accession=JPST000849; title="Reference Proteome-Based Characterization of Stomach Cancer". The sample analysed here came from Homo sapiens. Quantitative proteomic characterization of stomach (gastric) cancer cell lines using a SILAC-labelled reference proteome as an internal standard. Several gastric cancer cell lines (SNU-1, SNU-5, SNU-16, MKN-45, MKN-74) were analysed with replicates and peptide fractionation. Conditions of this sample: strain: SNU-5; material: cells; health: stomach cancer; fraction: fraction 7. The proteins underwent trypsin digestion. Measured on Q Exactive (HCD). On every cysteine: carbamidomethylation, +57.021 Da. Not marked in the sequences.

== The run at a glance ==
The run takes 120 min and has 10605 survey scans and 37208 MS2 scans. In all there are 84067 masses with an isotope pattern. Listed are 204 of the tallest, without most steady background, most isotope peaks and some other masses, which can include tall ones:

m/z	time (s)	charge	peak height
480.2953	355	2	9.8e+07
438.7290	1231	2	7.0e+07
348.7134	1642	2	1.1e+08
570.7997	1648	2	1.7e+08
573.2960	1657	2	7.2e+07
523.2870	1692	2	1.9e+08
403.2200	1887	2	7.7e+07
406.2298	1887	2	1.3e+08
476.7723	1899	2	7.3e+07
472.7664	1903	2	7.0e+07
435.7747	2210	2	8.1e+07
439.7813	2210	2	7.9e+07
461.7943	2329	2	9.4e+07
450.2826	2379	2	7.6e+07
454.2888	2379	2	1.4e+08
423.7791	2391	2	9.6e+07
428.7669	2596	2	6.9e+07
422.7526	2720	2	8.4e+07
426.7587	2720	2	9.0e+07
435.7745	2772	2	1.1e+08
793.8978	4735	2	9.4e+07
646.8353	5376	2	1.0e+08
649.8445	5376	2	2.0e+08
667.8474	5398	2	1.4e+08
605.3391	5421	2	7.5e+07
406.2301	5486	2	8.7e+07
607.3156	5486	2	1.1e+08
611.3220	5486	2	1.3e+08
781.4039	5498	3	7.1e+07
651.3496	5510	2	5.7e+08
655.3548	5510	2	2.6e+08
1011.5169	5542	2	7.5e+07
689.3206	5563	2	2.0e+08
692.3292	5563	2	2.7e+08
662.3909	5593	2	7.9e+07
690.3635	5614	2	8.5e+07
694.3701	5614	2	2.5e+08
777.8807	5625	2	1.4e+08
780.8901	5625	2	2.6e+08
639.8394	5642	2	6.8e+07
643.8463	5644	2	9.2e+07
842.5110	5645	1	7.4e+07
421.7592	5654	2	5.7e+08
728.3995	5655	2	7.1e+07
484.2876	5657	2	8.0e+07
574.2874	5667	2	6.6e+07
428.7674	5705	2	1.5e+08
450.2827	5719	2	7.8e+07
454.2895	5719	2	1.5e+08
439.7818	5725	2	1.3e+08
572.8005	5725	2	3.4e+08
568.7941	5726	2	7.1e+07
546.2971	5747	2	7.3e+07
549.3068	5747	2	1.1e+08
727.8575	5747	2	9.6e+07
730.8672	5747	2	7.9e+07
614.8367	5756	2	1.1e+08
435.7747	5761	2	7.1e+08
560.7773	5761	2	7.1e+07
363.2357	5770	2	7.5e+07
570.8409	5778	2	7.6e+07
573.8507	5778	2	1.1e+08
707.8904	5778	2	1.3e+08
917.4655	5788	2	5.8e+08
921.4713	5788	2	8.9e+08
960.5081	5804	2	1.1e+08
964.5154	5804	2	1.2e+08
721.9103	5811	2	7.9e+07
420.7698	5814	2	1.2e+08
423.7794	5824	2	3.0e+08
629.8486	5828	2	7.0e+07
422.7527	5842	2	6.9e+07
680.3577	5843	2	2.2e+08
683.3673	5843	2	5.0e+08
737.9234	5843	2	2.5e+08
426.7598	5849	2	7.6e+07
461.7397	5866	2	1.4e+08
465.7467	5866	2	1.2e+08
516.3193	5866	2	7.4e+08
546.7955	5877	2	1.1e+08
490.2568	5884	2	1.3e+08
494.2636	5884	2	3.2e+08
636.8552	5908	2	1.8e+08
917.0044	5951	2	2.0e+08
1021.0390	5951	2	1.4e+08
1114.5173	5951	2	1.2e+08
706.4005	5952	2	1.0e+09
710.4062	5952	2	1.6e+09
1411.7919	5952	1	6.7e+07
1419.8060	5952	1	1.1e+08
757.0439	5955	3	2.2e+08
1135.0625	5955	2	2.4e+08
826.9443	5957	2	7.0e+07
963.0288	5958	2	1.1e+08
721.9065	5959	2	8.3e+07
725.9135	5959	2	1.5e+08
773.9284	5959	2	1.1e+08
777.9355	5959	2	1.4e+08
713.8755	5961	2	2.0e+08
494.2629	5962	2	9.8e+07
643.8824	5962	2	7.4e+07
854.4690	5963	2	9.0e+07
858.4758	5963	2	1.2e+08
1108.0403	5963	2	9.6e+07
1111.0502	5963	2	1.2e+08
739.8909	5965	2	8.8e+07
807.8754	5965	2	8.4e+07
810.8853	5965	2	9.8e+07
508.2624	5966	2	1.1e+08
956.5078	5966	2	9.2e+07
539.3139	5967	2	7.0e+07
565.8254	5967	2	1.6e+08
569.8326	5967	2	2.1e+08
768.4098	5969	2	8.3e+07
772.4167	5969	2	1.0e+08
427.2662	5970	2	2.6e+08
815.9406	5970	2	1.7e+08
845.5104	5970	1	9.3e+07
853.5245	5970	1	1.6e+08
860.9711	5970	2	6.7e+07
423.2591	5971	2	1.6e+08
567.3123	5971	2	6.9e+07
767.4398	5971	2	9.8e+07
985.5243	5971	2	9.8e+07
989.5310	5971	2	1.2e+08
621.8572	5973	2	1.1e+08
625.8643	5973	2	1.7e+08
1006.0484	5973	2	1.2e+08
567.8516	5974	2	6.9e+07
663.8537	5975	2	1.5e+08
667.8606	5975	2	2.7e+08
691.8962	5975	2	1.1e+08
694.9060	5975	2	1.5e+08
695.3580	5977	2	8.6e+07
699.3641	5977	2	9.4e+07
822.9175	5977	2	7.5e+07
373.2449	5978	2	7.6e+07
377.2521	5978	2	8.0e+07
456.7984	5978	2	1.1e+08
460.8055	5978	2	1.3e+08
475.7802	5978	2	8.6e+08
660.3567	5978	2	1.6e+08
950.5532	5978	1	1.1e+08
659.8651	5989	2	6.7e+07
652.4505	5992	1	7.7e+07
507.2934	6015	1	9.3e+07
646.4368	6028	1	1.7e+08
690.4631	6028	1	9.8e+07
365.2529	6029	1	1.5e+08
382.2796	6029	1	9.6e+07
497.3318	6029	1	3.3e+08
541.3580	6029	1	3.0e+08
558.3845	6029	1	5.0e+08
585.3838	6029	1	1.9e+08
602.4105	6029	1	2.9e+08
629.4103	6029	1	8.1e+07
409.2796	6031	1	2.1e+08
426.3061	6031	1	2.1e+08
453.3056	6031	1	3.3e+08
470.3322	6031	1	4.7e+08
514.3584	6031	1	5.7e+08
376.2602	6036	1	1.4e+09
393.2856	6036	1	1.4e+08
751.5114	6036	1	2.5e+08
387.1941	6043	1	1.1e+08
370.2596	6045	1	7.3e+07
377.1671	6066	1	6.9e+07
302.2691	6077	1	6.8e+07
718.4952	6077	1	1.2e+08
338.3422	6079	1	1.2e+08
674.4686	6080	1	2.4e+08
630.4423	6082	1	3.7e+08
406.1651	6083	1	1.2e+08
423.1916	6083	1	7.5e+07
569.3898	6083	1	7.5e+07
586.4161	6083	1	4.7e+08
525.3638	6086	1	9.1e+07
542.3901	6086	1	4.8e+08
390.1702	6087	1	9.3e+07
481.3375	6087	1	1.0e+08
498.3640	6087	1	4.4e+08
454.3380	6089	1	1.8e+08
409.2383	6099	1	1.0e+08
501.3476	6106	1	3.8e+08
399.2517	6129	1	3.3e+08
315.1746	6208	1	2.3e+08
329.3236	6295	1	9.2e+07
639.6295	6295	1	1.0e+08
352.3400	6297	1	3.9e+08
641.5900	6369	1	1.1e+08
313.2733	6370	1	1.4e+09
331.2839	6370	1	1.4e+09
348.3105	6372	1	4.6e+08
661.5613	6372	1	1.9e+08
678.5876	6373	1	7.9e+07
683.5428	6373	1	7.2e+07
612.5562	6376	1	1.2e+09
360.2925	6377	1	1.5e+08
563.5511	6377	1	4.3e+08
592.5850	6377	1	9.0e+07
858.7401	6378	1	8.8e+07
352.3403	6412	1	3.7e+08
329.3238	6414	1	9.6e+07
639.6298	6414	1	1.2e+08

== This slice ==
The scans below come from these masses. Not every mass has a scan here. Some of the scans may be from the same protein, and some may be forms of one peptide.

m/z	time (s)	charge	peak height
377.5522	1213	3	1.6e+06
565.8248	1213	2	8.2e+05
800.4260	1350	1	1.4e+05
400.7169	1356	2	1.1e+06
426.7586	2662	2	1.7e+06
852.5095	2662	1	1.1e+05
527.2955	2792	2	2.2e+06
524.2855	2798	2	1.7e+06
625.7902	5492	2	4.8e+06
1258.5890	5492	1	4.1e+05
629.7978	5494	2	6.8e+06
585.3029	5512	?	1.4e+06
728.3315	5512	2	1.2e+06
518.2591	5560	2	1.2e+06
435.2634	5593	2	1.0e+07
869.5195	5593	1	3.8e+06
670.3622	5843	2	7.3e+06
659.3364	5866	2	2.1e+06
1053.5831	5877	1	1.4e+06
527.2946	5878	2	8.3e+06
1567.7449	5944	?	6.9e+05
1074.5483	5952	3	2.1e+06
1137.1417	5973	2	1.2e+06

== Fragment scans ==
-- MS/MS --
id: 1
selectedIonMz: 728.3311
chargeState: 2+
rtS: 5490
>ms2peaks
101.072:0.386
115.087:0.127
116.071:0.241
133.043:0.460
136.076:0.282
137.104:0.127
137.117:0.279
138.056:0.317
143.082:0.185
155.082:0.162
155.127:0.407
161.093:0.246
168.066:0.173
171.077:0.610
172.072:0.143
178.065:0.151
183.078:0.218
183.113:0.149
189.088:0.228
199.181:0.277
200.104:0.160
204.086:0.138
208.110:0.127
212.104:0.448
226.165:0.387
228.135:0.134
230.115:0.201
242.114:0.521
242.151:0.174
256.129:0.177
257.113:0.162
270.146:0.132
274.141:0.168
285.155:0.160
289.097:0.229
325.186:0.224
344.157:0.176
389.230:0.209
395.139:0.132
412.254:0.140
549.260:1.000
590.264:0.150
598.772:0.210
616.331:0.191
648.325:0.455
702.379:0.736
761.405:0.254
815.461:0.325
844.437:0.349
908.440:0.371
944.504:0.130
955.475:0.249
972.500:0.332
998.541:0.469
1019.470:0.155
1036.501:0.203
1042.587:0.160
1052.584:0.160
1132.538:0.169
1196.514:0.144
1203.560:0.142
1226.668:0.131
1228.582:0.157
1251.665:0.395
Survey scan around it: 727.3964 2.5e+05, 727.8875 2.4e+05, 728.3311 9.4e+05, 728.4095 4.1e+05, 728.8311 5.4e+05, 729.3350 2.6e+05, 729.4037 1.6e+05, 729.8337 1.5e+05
Labelled peaks:
m/z 549.260: y4
m/z 171.077: b2-H2O
m/z 242.114: b3-H2O
m/z 133.043: imm C(cam)
m/z 648.325: y5
m/z 155.127: y1
m/z 226.165: y2
m/z 101.072: imm Q
m/z 908.440: y7
m/z 136.076: imm Y
m/z 137.117: y1-H2O
m/z 761.405: y6
m/z 161.093: a2
m/z 189.088: b2
m/z 598.772: y9++
m/z 389.230: y3
m/z 1036.501: y8
m/z 1132.538: y9-CH4SO
m/z 1019.470: y8-NH3
m/z 590.264: y9-NH3++
m/z 1196.514: y9
m/z 395.139: internal CYA
Possible sequences:
1. STACQM[+15.9949]LVCYAK[+8.0142] (99%)

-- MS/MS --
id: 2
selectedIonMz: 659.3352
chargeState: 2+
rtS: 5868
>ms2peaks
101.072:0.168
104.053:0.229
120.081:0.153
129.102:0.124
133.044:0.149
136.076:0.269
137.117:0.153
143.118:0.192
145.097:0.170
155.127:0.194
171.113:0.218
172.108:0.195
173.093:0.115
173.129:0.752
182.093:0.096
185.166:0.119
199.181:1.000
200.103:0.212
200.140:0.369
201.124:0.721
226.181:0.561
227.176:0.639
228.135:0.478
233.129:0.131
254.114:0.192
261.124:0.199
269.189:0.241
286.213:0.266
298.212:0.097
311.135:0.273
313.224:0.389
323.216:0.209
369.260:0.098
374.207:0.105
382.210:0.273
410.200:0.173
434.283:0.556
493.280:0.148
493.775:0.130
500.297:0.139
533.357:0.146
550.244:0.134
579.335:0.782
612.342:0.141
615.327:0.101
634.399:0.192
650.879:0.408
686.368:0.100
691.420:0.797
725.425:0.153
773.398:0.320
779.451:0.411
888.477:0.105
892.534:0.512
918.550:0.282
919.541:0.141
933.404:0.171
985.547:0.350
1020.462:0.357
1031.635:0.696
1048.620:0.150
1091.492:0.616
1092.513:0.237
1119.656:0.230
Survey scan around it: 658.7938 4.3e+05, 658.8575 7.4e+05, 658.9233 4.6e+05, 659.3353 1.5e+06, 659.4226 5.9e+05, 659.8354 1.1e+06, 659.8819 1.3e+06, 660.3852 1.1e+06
Labelled peaks:
m/z 199.181: a2
m/z 227.176: b2
m/z 1091.492: y10
m/z 1020.462: y9
m/z 773.398: y7
m/z 104.053: imm M
m/z 155.127: y1
m/z 137.117: y1-H2O
m/z 133.044: imm C(cam)
m/z 500.297: y4
m/z 615.327: y5
m/z 686.368: y6
m/z 369.260: y3
m/z 298.212: b3
Possible sequences:
1. LLASCSADMTIK[+8.0142] (99%)

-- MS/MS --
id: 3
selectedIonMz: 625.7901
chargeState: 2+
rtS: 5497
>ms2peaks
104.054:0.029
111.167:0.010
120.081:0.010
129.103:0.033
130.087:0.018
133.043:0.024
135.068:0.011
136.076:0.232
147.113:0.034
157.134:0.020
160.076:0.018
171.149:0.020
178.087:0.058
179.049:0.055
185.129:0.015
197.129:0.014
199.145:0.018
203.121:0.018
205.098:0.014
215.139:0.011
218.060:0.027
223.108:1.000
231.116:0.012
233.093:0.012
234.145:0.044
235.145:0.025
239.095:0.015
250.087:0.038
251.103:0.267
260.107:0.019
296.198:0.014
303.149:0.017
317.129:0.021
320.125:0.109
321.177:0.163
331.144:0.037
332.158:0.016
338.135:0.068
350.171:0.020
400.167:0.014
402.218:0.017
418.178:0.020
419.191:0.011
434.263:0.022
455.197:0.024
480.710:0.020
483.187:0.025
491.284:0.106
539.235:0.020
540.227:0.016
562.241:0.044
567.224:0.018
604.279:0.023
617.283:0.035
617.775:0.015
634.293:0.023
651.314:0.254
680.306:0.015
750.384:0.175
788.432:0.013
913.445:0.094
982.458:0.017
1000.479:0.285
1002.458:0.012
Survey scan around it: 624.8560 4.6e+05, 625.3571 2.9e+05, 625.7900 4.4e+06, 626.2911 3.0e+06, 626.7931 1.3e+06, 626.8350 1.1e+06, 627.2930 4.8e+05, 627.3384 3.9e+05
Labelled peaks:
m/z 223.108: a2
m/z 1000.479: y9
m/z 251.103: b2
m/z 651.314: y6
m/z 136.076: imm Y
m/z 750.384: y7
m/z 321.177: y3
m/z 320.125: b3-H2O
m/z 491.284: y5
m/z 913.445: y8
m/z 338.135: b3
m/z 234.145: y2
m/z 331.144: internal CGI
m/z 617.283: precursor-NH3++
m/z 147.113: y1
m/z 129.103: y1-H2O
m/z 218.060: internal CG
m/z 483.187: b4-H2O
m/z 133.043: imm C(cam)
m/z 634.293: y6-NH3
m/z 434.263: y4
m/z 317.129: internal VCG
m/z 418.178: internal CGIS
m/z 350.171: internal SYV
m/z 260.107: internal VC
m/z 130.087: y1-NH3
m/z 332.158: internal SYV-H2O
m/z 233.093: b2-H2O
Possible sequences:
1. SYSYVCGISSK (99%)

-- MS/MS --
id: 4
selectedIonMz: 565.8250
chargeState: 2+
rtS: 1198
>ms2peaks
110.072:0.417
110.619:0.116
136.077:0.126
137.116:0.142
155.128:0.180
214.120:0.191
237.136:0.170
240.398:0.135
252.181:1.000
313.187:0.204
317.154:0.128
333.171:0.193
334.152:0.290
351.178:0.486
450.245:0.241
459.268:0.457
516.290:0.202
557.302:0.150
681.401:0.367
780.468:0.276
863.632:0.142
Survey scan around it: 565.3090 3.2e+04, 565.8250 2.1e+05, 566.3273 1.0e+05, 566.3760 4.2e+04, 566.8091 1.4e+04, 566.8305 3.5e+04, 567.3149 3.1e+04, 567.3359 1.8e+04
Labelled peaks:
m/z 252.181: y2
m/z 351.178: b3
m/z 459.268: y8++
m/z 110.072: imm H
m/z 681.401: y6
m/z 334.152: b3-NH3
m/z 780.468: y7
m/z 450.245: b4
m/z 516.290: y9++
m/z 333.171: b3-H2O
m/z 214.120: b2
m/z 155.128: y1
m/z 237.136: internal HV
m/z 137.116: y1-H2O
Possible sequences:
1. VNHVTLSQPK[+8.0142] (99%)

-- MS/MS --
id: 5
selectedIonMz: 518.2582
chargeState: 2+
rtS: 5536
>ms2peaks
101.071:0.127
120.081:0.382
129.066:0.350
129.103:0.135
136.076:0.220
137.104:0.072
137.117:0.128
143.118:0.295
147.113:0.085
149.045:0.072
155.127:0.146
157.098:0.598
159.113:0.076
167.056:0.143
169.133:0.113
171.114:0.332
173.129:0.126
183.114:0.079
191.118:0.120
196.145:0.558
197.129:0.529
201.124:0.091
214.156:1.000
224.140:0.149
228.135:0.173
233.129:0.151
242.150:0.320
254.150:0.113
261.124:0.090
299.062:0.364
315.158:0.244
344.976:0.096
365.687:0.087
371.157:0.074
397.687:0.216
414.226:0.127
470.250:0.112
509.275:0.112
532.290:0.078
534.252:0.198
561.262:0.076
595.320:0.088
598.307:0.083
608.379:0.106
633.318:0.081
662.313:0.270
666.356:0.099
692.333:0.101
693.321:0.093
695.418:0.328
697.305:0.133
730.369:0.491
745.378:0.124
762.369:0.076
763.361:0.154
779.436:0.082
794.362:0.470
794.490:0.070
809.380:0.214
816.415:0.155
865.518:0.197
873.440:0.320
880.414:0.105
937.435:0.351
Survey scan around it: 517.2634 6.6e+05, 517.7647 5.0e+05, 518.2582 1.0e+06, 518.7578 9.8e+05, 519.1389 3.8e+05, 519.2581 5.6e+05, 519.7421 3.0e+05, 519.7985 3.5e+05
Labelled peaks:
m/z 214.156: a2
m/z 730.369: y6-CH4SO
m/z 794.362: y6
m/z 242.150: b2
m/z 136.076: imm Y
m/z 397.687: y6++
m/z 534.252: y4
m/z 224.140: b2-H2O
m/z 155.127: y1
m/z 137.117: y1-H2O
m/z 101.071: a1
m/z 470.250: y4-CH4SO
m/z 365.687: y6-CH4SO++
m/z 633.318: y5-CH4SO
Possible sequences:
1. QIPYTM[+15.9949]MK[+8.0142] (30%)
2. QIPYTMM[+15.9949]K[+8.0142] (20%)
3. something unlisted (50%)

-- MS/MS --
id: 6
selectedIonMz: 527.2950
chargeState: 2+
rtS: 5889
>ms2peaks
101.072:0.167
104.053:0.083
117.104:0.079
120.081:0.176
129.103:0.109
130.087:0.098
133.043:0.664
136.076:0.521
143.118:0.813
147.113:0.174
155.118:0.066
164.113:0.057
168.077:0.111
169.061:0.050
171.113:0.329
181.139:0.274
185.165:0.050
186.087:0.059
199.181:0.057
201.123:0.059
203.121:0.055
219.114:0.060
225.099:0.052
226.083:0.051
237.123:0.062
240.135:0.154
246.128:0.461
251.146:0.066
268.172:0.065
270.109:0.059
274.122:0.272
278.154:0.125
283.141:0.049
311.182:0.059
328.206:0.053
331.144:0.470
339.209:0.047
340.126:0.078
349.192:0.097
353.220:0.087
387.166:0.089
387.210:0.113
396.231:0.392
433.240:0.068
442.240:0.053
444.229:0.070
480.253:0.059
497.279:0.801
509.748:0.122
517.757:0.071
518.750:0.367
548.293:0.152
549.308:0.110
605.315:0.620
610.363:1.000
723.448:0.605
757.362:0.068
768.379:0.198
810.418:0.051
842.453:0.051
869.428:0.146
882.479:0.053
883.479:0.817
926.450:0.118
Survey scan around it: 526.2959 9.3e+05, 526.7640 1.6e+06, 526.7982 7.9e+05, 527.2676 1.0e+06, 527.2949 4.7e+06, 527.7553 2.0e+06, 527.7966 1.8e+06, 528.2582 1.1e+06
Labelled peaks:
m/z 610.363: y6
m/z 883.479: y8
m/z 143.118: a2
m/z 497.279: y5
m/z 133.043: imm C(cam)
m/z 723.448: y7
m/z 331.144: b3
m/z 246.128: internal CL-CO
m/z 396.231: y4
m/z 171.113: b2
m/z 181.139: y1
m/z 274.122: internal CL
m/z 240.135: y5-H2O++
m/z 387.210: internal CLL
m/z 353.220: y7-H2O++
m/z 444.229: b4
m/z 433.240: y8-H2O++
m/z 251.146: y2-NH3
m/z 268.172: y2
m/z 480.253: y5-NH3
m/z 164.113: y1-NH3
m/z 442.240: y8++
m/z 339.209: y3
Possible sequences:
1. AVCLLTGASR[+6.0201] (99%)

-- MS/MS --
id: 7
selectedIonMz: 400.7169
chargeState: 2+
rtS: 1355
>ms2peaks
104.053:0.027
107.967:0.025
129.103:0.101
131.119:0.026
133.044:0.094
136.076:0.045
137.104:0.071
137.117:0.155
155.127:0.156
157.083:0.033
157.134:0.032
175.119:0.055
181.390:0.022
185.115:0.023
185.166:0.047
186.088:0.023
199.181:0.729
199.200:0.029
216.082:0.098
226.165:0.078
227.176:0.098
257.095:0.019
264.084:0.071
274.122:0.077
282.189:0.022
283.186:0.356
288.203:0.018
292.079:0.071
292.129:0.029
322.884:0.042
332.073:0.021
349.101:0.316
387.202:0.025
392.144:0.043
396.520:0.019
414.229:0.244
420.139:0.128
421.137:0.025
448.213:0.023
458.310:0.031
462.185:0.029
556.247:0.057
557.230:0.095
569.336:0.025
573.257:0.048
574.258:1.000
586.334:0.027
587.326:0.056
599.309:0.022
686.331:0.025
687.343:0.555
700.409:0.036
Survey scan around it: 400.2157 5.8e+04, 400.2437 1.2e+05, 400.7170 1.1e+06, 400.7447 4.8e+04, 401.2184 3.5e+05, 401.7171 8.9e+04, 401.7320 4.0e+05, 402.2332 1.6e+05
Labelled peaks:
m/z 574.258: y5
m/z 199.181: a2
m/z 687.343: y6
m/z 283.186: y3
m/z 349.101: internal CMG
m/z 414.229: y4
m/z 155.127: y1
m/z 137.117: y1-H2O
m/z 420.139: internal CMGA
m/z 227.176: b2
m/z 557.230: y5-NH3
m/z 133.044: imm C(cam)
m/z 226.165: y2
m/z 274.122: internal IC
m/z 292.079: internal CM
m/z 264.084: internal CM-CO
m/z 462.185: internal ICMG
m/z 104.053: imm M
Possible sequences:
1. IICMGAK[+8.0142] (99%)

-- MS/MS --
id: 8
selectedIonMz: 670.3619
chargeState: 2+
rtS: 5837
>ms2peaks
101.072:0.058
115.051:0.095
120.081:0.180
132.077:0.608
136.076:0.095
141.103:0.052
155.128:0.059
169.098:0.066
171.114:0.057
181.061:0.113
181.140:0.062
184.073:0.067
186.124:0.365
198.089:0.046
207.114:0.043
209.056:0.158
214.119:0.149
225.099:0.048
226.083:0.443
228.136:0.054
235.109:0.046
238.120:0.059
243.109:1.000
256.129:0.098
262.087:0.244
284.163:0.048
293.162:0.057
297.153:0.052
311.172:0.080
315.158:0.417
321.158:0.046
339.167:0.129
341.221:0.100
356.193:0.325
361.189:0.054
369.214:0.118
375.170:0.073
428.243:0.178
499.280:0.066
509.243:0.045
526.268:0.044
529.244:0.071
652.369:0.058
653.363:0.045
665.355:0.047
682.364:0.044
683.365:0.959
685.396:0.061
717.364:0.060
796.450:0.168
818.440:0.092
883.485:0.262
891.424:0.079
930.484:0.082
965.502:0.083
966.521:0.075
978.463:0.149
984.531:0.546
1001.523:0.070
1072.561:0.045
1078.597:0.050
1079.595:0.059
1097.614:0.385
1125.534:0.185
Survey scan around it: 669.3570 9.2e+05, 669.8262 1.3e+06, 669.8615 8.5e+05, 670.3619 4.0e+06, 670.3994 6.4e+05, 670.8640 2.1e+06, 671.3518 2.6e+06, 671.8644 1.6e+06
Labelled peaks:
m/z 243.109: b2
m/z 683.365: y6
m/z 984.531: y9
m/z 226.083: b2-NH3
m/z 315.158: y2
m/z 1097.614: y10
m/z 356.193: b3
m/z 883.485: y8
m/z 428.243: y3
m/z 796.450: y7
m/z 339.167: b3-NH3
m/z 369.214: internal LPSA
m/z 256.129: internal PSA
m/z 966.521: y9-H2O
m/z 529.244: internal PSAIC
m/z 499.280: y4
m/z 1079.595: y10-H2O
m/z 238.120: internal PSA-H2O
m/z 155.128: y1
m/z 101.072: imm Q
m/z 225.099: b2-H2O
m/z 665.355: y6-H2O
m/z 526.268: b5-H2O
Possible sequences:
1. NQLTSLPSAICK[+8.0142] (99%)

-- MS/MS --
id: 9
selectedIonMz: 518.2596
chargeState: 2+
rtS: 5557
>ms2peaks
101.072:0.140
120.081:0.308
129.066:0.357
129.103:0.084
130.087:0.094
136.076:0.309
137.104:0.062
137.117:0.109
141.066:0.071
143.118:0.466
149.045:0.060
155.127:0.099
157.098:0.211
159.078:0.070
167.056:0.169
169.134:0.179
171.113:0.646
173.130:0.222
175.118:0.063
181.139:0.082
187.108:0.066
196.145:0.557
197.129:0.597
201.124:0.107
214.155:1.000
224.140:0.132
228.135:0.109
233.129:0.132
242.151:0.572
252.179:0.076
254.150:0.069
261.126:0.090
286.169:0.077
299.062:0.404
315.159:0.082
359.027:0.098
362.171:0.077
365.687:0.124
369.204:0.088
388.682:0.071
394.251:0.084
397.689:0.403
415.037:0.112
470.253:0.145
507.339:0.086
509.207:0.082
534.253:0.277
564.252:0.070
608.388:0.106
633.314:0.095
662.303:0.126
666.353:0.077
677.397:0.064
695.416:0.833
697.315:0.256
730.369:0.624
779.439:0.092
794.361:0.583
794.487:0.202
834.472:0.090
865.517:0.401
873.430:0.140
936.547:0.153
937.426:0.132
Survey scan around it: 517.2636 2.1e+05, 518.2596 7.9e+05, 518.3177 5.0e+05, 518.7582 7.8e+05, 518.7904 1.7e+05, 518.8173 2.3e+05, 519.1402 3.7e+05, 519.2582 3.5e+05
Labelled peaks:
m/z 214.155: a2
m/z 730.369: y6-CH4SO
m/z 242.151: b2
m/z 397.689: y6++
m/z 136.076: imm Y
m/z 534.253: y4
m/z 697.315: y5
m/z 470.253: y4-CH4SO
m/z 101.072: a1
m/z 224.140: b2-H2O
m/z 365.687: y6-CH4SO++
m/z 137.117: y1-H2O
m/z 155.127: y1
m/z 633.314: y5-CH4SO
m/z 369.204: y3-CH4SO
m/z 509.207: internal PYTM[+15.9949]
m/z 286.169: y2
m/z 362.171: internal PYT
m/z 388.682: y6-H2O++
Possible sequences:
1. QIPYTM[+15.9949]MK[+8.0142] (95%)
2. QIPYTMM[+15.9949]K[+8.0142] (5%)

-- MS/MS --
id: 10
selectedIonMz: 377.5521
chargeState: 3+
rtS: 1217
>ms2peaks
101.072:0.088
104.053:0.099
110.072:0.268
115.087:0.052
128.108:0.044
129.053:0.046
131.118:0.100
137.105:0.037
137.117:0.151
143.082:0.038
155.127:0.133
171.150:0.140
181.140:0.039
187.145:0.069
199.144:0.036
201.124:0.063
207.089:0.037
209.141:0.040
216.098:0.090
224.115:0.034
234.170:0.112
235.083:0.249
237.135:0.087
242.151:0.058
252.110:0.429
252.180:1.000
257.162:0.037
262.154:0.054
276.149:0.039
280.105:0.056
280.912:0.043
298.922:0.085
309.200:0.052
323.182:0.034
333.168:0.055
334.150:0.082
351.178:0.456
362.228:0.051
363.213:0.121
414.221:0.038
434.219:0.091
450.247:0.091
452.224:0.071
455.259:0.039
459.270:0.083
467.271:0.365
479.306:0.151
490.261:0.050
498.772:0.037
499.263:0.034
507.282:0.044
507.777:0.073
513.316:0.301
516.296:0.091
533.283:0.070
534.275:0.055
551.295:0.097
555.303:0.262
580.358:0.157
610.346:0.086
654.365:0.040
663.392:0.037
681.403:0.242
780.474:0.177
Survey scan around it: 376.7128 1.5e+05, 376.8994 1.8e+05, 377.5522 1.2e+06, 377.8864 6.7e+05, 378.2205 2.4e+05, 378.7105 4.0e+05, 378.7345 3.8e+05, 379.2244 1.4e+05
The same neutral mass as scan 4, at another charge and at about the same time. Recurring here: that scan's b3, b4, y1, y2, y6, y7, y8++ and y9++.
Labelled peaks:
m/z 252.180: y2
m/z 351.178: b3
m/z 252.110: internal NH
m/z 467.271: y4
m/z 110.072: imm H
m/z 681.403: y6
m/z 780.474: y7
m/z 580.358: y5
m/z 137.117: y1-H2O
m/z 155.127: y1
m/z 363.213: y3-NH3
m/z 234.170: y2-H2O
m/z 551.295: b5
m/z 516.296: y9++
m/z 450.247: b4
m/z 216.098: internal SQ
m/z 101.072: imm Q
m/z 237.135: internal HV
m/z 459.270: y8++
m/z 334.150: b3-NH3
m/z 507.777: y9-NH3++
m/z 452.224: internal NHVT
m/z 533.283: b5-H2O
m/z 201.124: internal VT
m/z 333.168: b3-H2O
m/z 362.228: y3-H2O
m/z 507.282: y9-H2O++
m/z 209.141: internal HV-CO
m/z 276.149: b5++
m/z 663.392: y6-H2O
m/z 224.115: internal NH-CO
m/z 323.182: a3
Possible sequences:
1. VNHVTLSQPK[+8.0142] (99%)

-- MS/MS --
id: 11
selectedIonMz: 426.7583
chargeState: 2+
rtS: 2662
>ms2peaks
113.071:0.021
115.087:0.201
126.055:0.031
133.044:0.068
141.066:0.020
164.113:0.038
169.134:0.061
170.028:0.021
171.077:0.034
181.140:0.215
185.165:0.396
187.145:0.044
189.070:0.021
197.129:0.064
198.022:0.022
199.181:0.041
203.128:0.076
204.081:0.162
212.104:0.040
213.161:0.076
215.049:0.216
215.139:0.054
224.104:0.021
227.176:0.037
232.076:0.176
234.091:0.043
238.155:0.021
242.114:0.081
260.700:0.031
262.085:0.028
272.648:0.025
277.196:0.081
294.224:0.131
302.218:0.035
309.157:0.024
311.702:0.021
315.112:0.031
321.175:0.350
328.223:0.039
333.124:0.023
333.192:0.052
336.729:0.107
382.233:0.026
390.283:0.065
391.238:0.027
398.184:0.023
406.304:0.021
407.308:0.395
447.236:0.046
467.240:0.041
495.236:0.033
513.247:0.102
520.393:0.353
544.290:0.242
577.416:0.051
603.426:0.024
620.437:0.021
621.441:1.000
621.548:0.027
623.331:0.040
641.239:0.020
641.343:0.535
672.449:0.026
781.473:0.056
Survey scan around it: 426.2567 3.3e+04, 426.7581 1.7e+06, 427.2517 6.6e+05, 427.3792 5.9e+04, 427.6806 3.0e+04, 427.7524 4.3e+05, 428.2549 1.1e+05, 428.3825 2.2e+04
Labelled peaks:
m/z 621.441: y5
m/z 407.308: y3
m/z 520.393: y4
m/z 181.140: y1
m/z 232.076: b2
m/z 204.081: a2
m/z 294.224: y2
m/z 277.196: y2-NH3
m/z 133.044: imm C(cam)
m/z 390.283: y3-NH3
m/z 197.129: internal TI-H2O
m/z 781.473: y6
m/z 215.139: internal TI
m/z 187.145: internal TI-CO
m/z 234.091: internal CT-CO
m/z 199.181: internal IL-CO
m/z 328.223: internal TIL
m/z 164.113: y1-NH3
m/z 227.176: internal IL
m/z 302.218: y5-H2O++
m/z 260.700: y4++
m/z 315.112: b3-H2O
m/z 262.085: internal CT
m/z 391.238: y6++
m/z 382.233: y6-H2O++
m/z 603.426: y5-H2O
m/z 333.124: b3
Possible sequences:
1. ACTILLR[+6.0201] (99%)

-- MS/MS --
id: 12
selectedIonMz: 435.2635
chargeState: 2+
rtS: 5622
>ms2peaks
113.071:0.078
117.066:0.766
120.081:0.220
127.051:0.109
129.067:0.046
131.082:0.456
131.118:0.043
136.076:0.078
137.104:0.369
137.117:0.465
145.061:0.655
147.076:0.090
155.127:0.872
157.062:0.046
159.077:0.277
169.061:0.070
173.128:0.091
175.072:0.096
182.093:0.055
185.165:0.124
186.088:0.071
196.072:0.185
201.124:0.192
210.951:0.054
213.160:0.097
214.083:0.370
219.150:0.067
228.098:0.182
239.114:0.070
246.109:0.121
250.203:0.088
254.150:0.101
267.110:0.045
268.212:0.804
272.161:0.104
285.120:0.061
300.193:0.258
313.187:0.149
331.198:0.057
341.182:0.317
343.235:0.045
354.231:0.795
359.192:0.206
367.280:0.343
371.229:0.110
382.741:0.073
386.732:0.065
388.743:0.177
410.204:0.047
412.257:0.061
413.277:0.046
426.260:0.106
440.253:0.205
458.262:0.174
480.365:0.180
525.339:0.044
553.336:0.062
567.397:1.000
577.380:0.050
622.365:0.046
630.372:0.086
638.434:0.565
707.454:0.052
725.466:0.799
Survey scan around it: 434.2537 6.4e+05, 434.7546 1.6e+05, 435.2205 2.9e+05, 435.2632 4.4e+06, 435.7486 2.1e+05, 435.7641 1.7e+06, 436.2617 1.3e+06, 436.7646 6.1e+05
Labelled peaks:
m/z 567.397: y5
m/z 155.127: y1
m/z 268.212: y2
m/z 725.466: y7
m/z 354.231: y7-H2O++
m/z 117.066: a2
m/z 145.061: b2
m/z 638.434: y6
m/z 137.117: y1-H2O
m/z 131.082: internal SA-CO
m/z 214.083: b3-H2O
m/z 367.280: y3
m/z 159.077: internal SA
m/z 300.193: internal SLV
m/z 359.192: internal SASL
m/z 201.124: internal SL
m/z 228.098: internal SSA-H2O
m/z 480.365: y4
m/z 185.165: internal LV-CO
m/z 246.109: internal SSA
m/z 371.229: internal ASLV
m/z 127.051: b2-H2O
m/z 426.260: precursor-H2O++
m/z 272.161: internal ASL
m/z 254.150: internal ASL-H2O
m/z 213.160: internal LV
m/z 175.072: internal SS
m/z 173.128: internal SL-CO
m/z 147.076: internal SS-CO
m/z 250.203: y2-H2O
m/z 285.120: b4-H2O
m/z 707.454: y7-H2O
m/z 413.277: internal SLVL
m/z 157.062: internal SS-H2O
Possible sequences:
1. GSSASLVLK[+8.0142] (99%)

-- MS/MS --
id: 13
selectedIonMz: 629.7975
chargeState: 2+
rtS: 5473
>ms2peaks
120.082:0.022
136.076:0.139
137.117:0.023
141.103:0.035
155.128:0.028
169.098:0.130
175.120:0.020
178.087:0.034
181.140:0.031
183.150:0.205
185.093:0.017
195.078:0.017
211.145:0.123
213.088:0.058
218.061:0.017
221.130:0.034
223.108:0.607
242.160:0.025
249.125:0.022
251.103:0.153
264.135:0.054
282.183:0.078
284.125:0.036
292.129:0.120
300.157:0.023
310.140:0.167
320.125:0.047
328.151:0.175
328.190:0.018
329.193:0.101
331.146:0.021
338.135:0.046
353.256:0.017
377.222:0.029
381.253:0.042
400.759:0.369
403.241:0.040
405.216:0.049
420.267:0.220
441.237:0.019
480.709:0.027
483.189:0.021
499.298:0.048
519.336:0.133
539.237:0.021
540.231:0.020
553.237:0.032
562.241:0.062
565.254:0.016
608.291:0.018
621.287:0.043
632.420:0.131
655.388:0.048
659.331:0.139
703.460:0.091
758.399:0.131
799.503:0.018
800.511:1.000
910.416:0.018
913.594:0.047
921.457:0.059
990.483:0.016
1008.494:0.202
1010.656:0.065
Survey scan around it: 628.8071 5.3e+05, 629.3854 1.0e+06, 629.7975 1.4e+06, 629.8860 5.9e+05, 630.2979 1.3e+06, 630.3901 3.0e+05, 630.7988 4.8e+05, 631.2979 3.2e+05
Against scan 3, the neutral mass is about 8.01 Da heavier. The peaks in common include that scan's b2 and b3. Shifted by that mass: that scan's y1 to 155.128, y2 to 242.160, y3 to 329.193, y5 to 499.298, y6 to 659.331.
Labelled peaks:
m/z 223.108: a2
m/z 1008.494: y9
m/z 310.140: a3
m/z 251.103: b2
m/z 136.076: imm Y
m/z 659.331: y6
m/z 758.399: y7
m/z 329.193: y3
m/z 921.457: y8
m/z 499.298: y5
m/z 320.125: b3-H2O
m/z 338.135: b3
m/z 621.287: precursor-NH3++
m/z 155.128: y1
m/z 242.160: y2
m/z 137.117: y1-H2O
m/z 483.189: b4-H2O
m/z 331.146: internal CGI
m/z 990.483: y9-H2O
Possible sequences:
1. SYSYVCGISSK[+8.0142] (99%)

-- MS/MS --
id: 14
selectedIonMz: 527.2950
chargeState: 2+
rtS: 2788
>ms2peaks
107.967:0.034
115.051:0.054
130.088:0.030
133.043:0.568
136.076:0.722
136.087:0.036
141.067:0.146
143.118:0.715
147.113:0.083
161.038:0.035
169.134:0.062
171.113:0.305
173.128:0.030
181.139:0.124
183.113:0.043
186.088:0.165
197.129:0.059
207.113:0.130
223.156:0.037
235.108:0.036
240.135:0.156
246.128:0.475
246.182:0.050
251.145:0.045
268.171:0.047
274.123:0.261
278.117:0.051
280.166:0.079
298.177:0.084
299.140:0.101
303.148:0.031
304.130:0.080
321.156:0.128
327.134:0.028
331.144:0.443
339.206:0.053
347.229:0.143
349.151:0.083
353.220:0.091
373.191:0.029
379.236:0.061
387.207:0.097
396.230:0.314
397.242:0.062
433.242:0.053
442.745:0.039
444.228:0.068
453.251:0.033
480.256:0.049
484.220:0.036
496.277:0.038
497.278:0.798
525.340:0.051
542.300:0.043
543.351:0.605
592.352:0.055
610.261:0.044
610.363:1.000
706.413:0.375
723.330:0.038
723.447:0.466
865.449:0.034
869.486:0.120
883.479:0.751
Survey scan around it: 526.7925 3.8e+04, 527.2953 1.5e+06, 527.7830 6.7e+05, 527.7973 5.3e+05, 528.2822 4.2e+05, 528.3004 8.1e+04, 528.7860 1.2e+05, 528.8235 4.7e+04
Same precursor as scan 6, but 52 min earlier. The peaks in common include scan 6's y1, y2, y3, y4, y5, y6, y7 and y8.
Labelled peaks:
m/z 610.363: y6
m/z 497.278: y5
m/z 883.479: y8
m/z 143.118: a2
m/z 133.043: imm C(cam)
m/z 246.128: internal CL-CO
m/z 723.447: y7
m/z 331.144: b3
m/z 706.413: y7-NH3
m/z 396.230: y4
m/z 171.113: b2
m/z 274.123: internal CL
m/z 240.135: y5-H2O++
m/z 181.139: y1
m/z 387.207: internal CLL
m/z 353.220: y7-H2O++
m/z 444.228: b4
m/z 592.352: y6-H2O
m/z 339.206: y3
m/z 480.256: y5-NH3
m/z 268.171: y2
m/z 251.145: y2-NH3
m/z 303.148: a3
m/z 373.191: internal VCL
Possible sequences:
1. AVCLLTGASR[+6.0201] (99%)

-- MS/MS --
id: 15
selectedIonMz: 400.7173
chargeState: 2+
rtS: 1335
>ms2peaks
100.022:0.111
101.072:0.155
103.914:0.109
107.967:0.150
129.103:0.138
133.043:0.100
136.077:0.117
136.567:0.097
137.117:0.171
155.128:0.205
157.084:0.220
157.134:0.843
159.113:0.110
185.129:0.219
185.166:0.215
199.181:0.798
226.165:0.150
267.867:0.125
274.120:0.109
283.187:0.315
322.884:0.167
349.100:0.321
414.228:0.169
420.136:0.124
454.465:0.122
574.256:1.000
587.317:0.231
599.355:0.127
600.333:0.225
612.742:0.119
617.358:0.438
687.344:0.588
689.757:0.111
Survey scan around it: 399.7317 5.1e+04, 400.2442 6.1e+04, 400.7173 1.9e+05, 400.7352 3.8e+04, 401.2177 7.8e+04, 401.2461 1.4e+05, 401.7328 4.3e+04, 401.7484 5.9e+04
The same precursor as scan 7 and at about the same time. Recurring here: that scan's y1, y2, y3, y4, y5 and y6.
Labelled peaks:
m/z 574.256: y5
m/z 199.181: a2
m/z 687.344: y6
m/z 349.100: internal CMG
m/z 283.187: y3
m/z 155.128: y1
m/z 137.117: y1-H2O
m/z 414.228: y4
m/z 226.165: y2
m/z 420.136: internal CMGA
m/z 133.043: imm C(cam)
Possible sequences:
1. IICMGAK[+8.0142] (99%)

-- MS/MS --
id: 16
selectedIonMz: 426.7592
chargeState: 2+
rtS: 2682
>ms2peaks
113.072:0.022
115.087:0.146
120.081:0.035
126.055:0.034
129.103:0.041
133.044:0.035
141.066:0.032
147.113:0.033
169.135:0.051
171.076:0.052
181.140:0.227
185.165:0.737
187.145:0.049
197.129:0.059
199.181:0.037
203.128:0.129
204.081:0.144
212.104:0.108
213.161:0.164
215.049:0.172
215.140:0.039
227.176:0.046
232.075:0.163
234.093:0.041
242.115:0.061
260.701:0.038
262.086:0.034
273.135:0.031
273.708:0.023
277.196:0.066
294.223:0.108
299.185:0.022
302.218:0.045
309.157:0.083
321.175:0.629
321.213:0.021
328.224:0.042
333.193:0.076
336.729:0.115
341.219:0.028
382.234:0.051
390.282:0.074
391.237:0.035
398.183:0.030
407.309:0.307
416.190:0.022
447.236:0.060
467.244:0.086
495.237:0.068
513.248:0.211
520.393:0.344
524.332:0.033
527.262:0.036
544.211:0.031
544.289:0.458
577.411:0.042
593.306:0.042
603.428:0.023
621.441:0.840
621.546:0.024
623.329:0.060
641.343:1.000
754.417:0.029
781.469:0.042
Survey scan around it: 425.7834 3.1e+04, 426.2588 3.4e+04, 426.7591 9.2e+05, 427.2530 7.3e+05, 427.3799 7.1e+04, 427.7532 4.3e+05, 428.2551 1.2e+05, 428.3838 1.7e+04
The same precursor as scan 11 and at about the same time. Shared peaks include that scan's y1, y2, y3, y4, y4++, y5, y6 and y6++.
Labelled peaks:
m/z 621.441: y5
m/z 520.393: y4
m/z 407.309: y3
m/z 181.140: y1
m/z 232.075: b2
m/z 204.081: a2
m/z 294.223: y2
m/z 390.282: y3-NH3
m/z 277.196: y2-NH3
m/z 382.234: y6-H2O++
m/z 302.218: y5-H2O++
m/z 328.224: internal TIL
m/z 781.469: y6
m/z 260.701: y4++
m/z 391.237: y6++
m/z 133.044: imm C(cam)
m/z 603.428: y5-H2O
Possible sequences:
1. ACTILLR[+6.0201] (99%)

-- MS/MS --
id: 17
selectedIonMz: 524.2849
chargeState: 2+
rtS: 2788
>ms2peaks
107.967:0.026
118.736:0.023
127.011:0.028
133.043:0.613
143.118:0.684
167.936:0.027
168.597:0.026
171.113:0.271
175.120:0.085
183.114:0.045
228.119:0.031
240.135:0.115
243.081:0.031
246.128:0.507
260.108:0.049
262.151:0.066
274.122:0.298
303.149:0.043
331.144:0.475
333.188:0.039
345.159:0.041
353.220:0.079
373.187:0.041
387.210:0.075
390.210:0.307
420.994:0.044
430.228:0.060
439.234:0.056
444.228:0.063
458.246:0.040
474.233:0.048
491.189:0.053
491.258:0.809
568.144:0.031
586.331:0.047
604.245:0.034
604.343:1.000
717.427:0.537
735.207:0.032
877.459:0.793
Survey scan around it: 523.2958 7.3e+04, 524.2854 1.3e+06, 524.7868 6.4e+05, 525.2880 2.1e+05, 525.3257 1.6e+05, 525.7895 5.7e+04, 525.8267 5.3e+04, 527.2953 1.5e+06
Relative to scan 6, the neutral mass is about 6.02 Da lighter. Recurring here: scan 6's b2, b3 and b4. Moved by the same mass: that scan's y1 to 175.120, y2 to 262.151, y3 to 333.188, y4 to 390.210, y5 to 491.258.
Labelled peaks:
m/z 604.343: y6
m/z 491.258: y5
m/z 877.459: y8
m/z 143.118: a2
m/z 133.043: imm C(cam)
m/z 717.427: y7
m/z 246.128: internal CL-CO
m/z 331.144: b3
m/z 390.210: y4
m/z 274.122: internal CL
m/z 171.113: b2
m/z 175.120: y1
m/z 387.210: internal CLL
m/z 262.151: y2
m/z 444.228: b4
m/z 430.228: y8-H2O++
m/z 439.234: y8++
m/z 260.108: internal VC
m/z 474.233: y5-NH3
m/z 586.331: y6-H2O
m/z 303.149: a3
m/z 373.187: y4-NH3
m/z 333.188: y3
Possible sequences:
1. AVCLLTGASR (99%)

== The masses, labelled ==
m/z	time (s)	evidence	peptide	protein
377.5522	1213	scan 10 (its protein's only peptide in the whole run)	VNHVTLSQPK[+8.0142]	B2M (rests on one peptide)
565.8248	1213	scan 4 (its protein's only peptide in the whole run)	VNHVTLSQPK[+8.0142]	B2M (rests on one peptide)
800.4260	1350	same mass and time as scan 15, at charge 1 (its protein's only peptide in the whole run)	IICMGAK[+8.0142]	GGCT (rests on one peptide)
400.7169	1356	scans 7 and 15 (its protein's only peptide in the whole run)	IICMGAK[+8.0142]	GGCT (rests on one peptide)
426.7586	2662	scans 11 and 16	ACTILLR[+6.0201]	CCT3
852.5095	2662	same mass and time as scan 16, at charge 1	ACTILLR[+6.0201]	CCT3
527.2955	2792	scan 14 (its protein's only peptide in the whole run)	AVCLLTGASR[+6.0201]	SPR (rests on one peptide)
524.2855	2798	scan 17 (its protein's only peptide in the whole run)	AVCLLTGASR	SPR (rests on one peptide)
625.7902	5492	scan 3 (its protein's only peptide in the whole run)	SYSYVCGISSK	GMPS (rests on one peptide)
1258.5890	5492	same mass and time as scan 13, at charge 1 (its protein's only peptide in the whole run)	SYSYVCGISSK[+8.0142]	GMPS (rests on one peptide)
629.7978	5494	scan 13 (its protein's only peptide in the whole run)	SYSYVCGISSK[+8.0142]	GMPS (rests on one peptide)
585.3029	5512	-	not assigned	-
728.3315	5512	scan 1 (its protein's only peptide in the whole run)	STACQM[+15.9949]LVCYAK[+8.0142]	IPO5 (rests on one peptide)
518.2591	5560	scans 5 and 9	QIPYTM[+15.9949]MK[+8.0142] (site uncertain)	SLC25A3
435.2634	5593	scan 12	GSSASLVLK[+8.0142]	SLC25A3
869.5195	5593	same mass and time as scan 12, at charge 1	GSSASLVLK[+8.0142]	SLC25A3
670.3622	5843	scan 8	NQLTSLPSAICK[+8.0142]	FLII
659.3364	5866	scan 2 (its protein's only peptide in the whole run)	LLASCSADMTIK[+8.0142]	PAFAH1B1 (rests on one peptide)
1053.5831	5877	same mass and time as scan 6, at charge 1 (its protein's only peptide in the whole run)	AVCLLTGASR[+6.0201]	SPR (rests on one peptide)
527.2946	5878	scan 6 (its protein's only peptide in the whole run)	AVCLLTGASR[+6.0201]	SPR (rests on one peptide)
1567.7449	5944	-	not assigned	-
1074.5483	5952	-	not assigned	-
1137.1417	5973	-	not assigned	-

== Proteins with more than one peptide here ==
- Scans 9 and 12: 2 peptides of Solute carrier family 25 member 3 (SLC25A3, Q00325). These scans cover residues 227-234 and 296-304 of its 362 residues. Scan 5 may belong here too.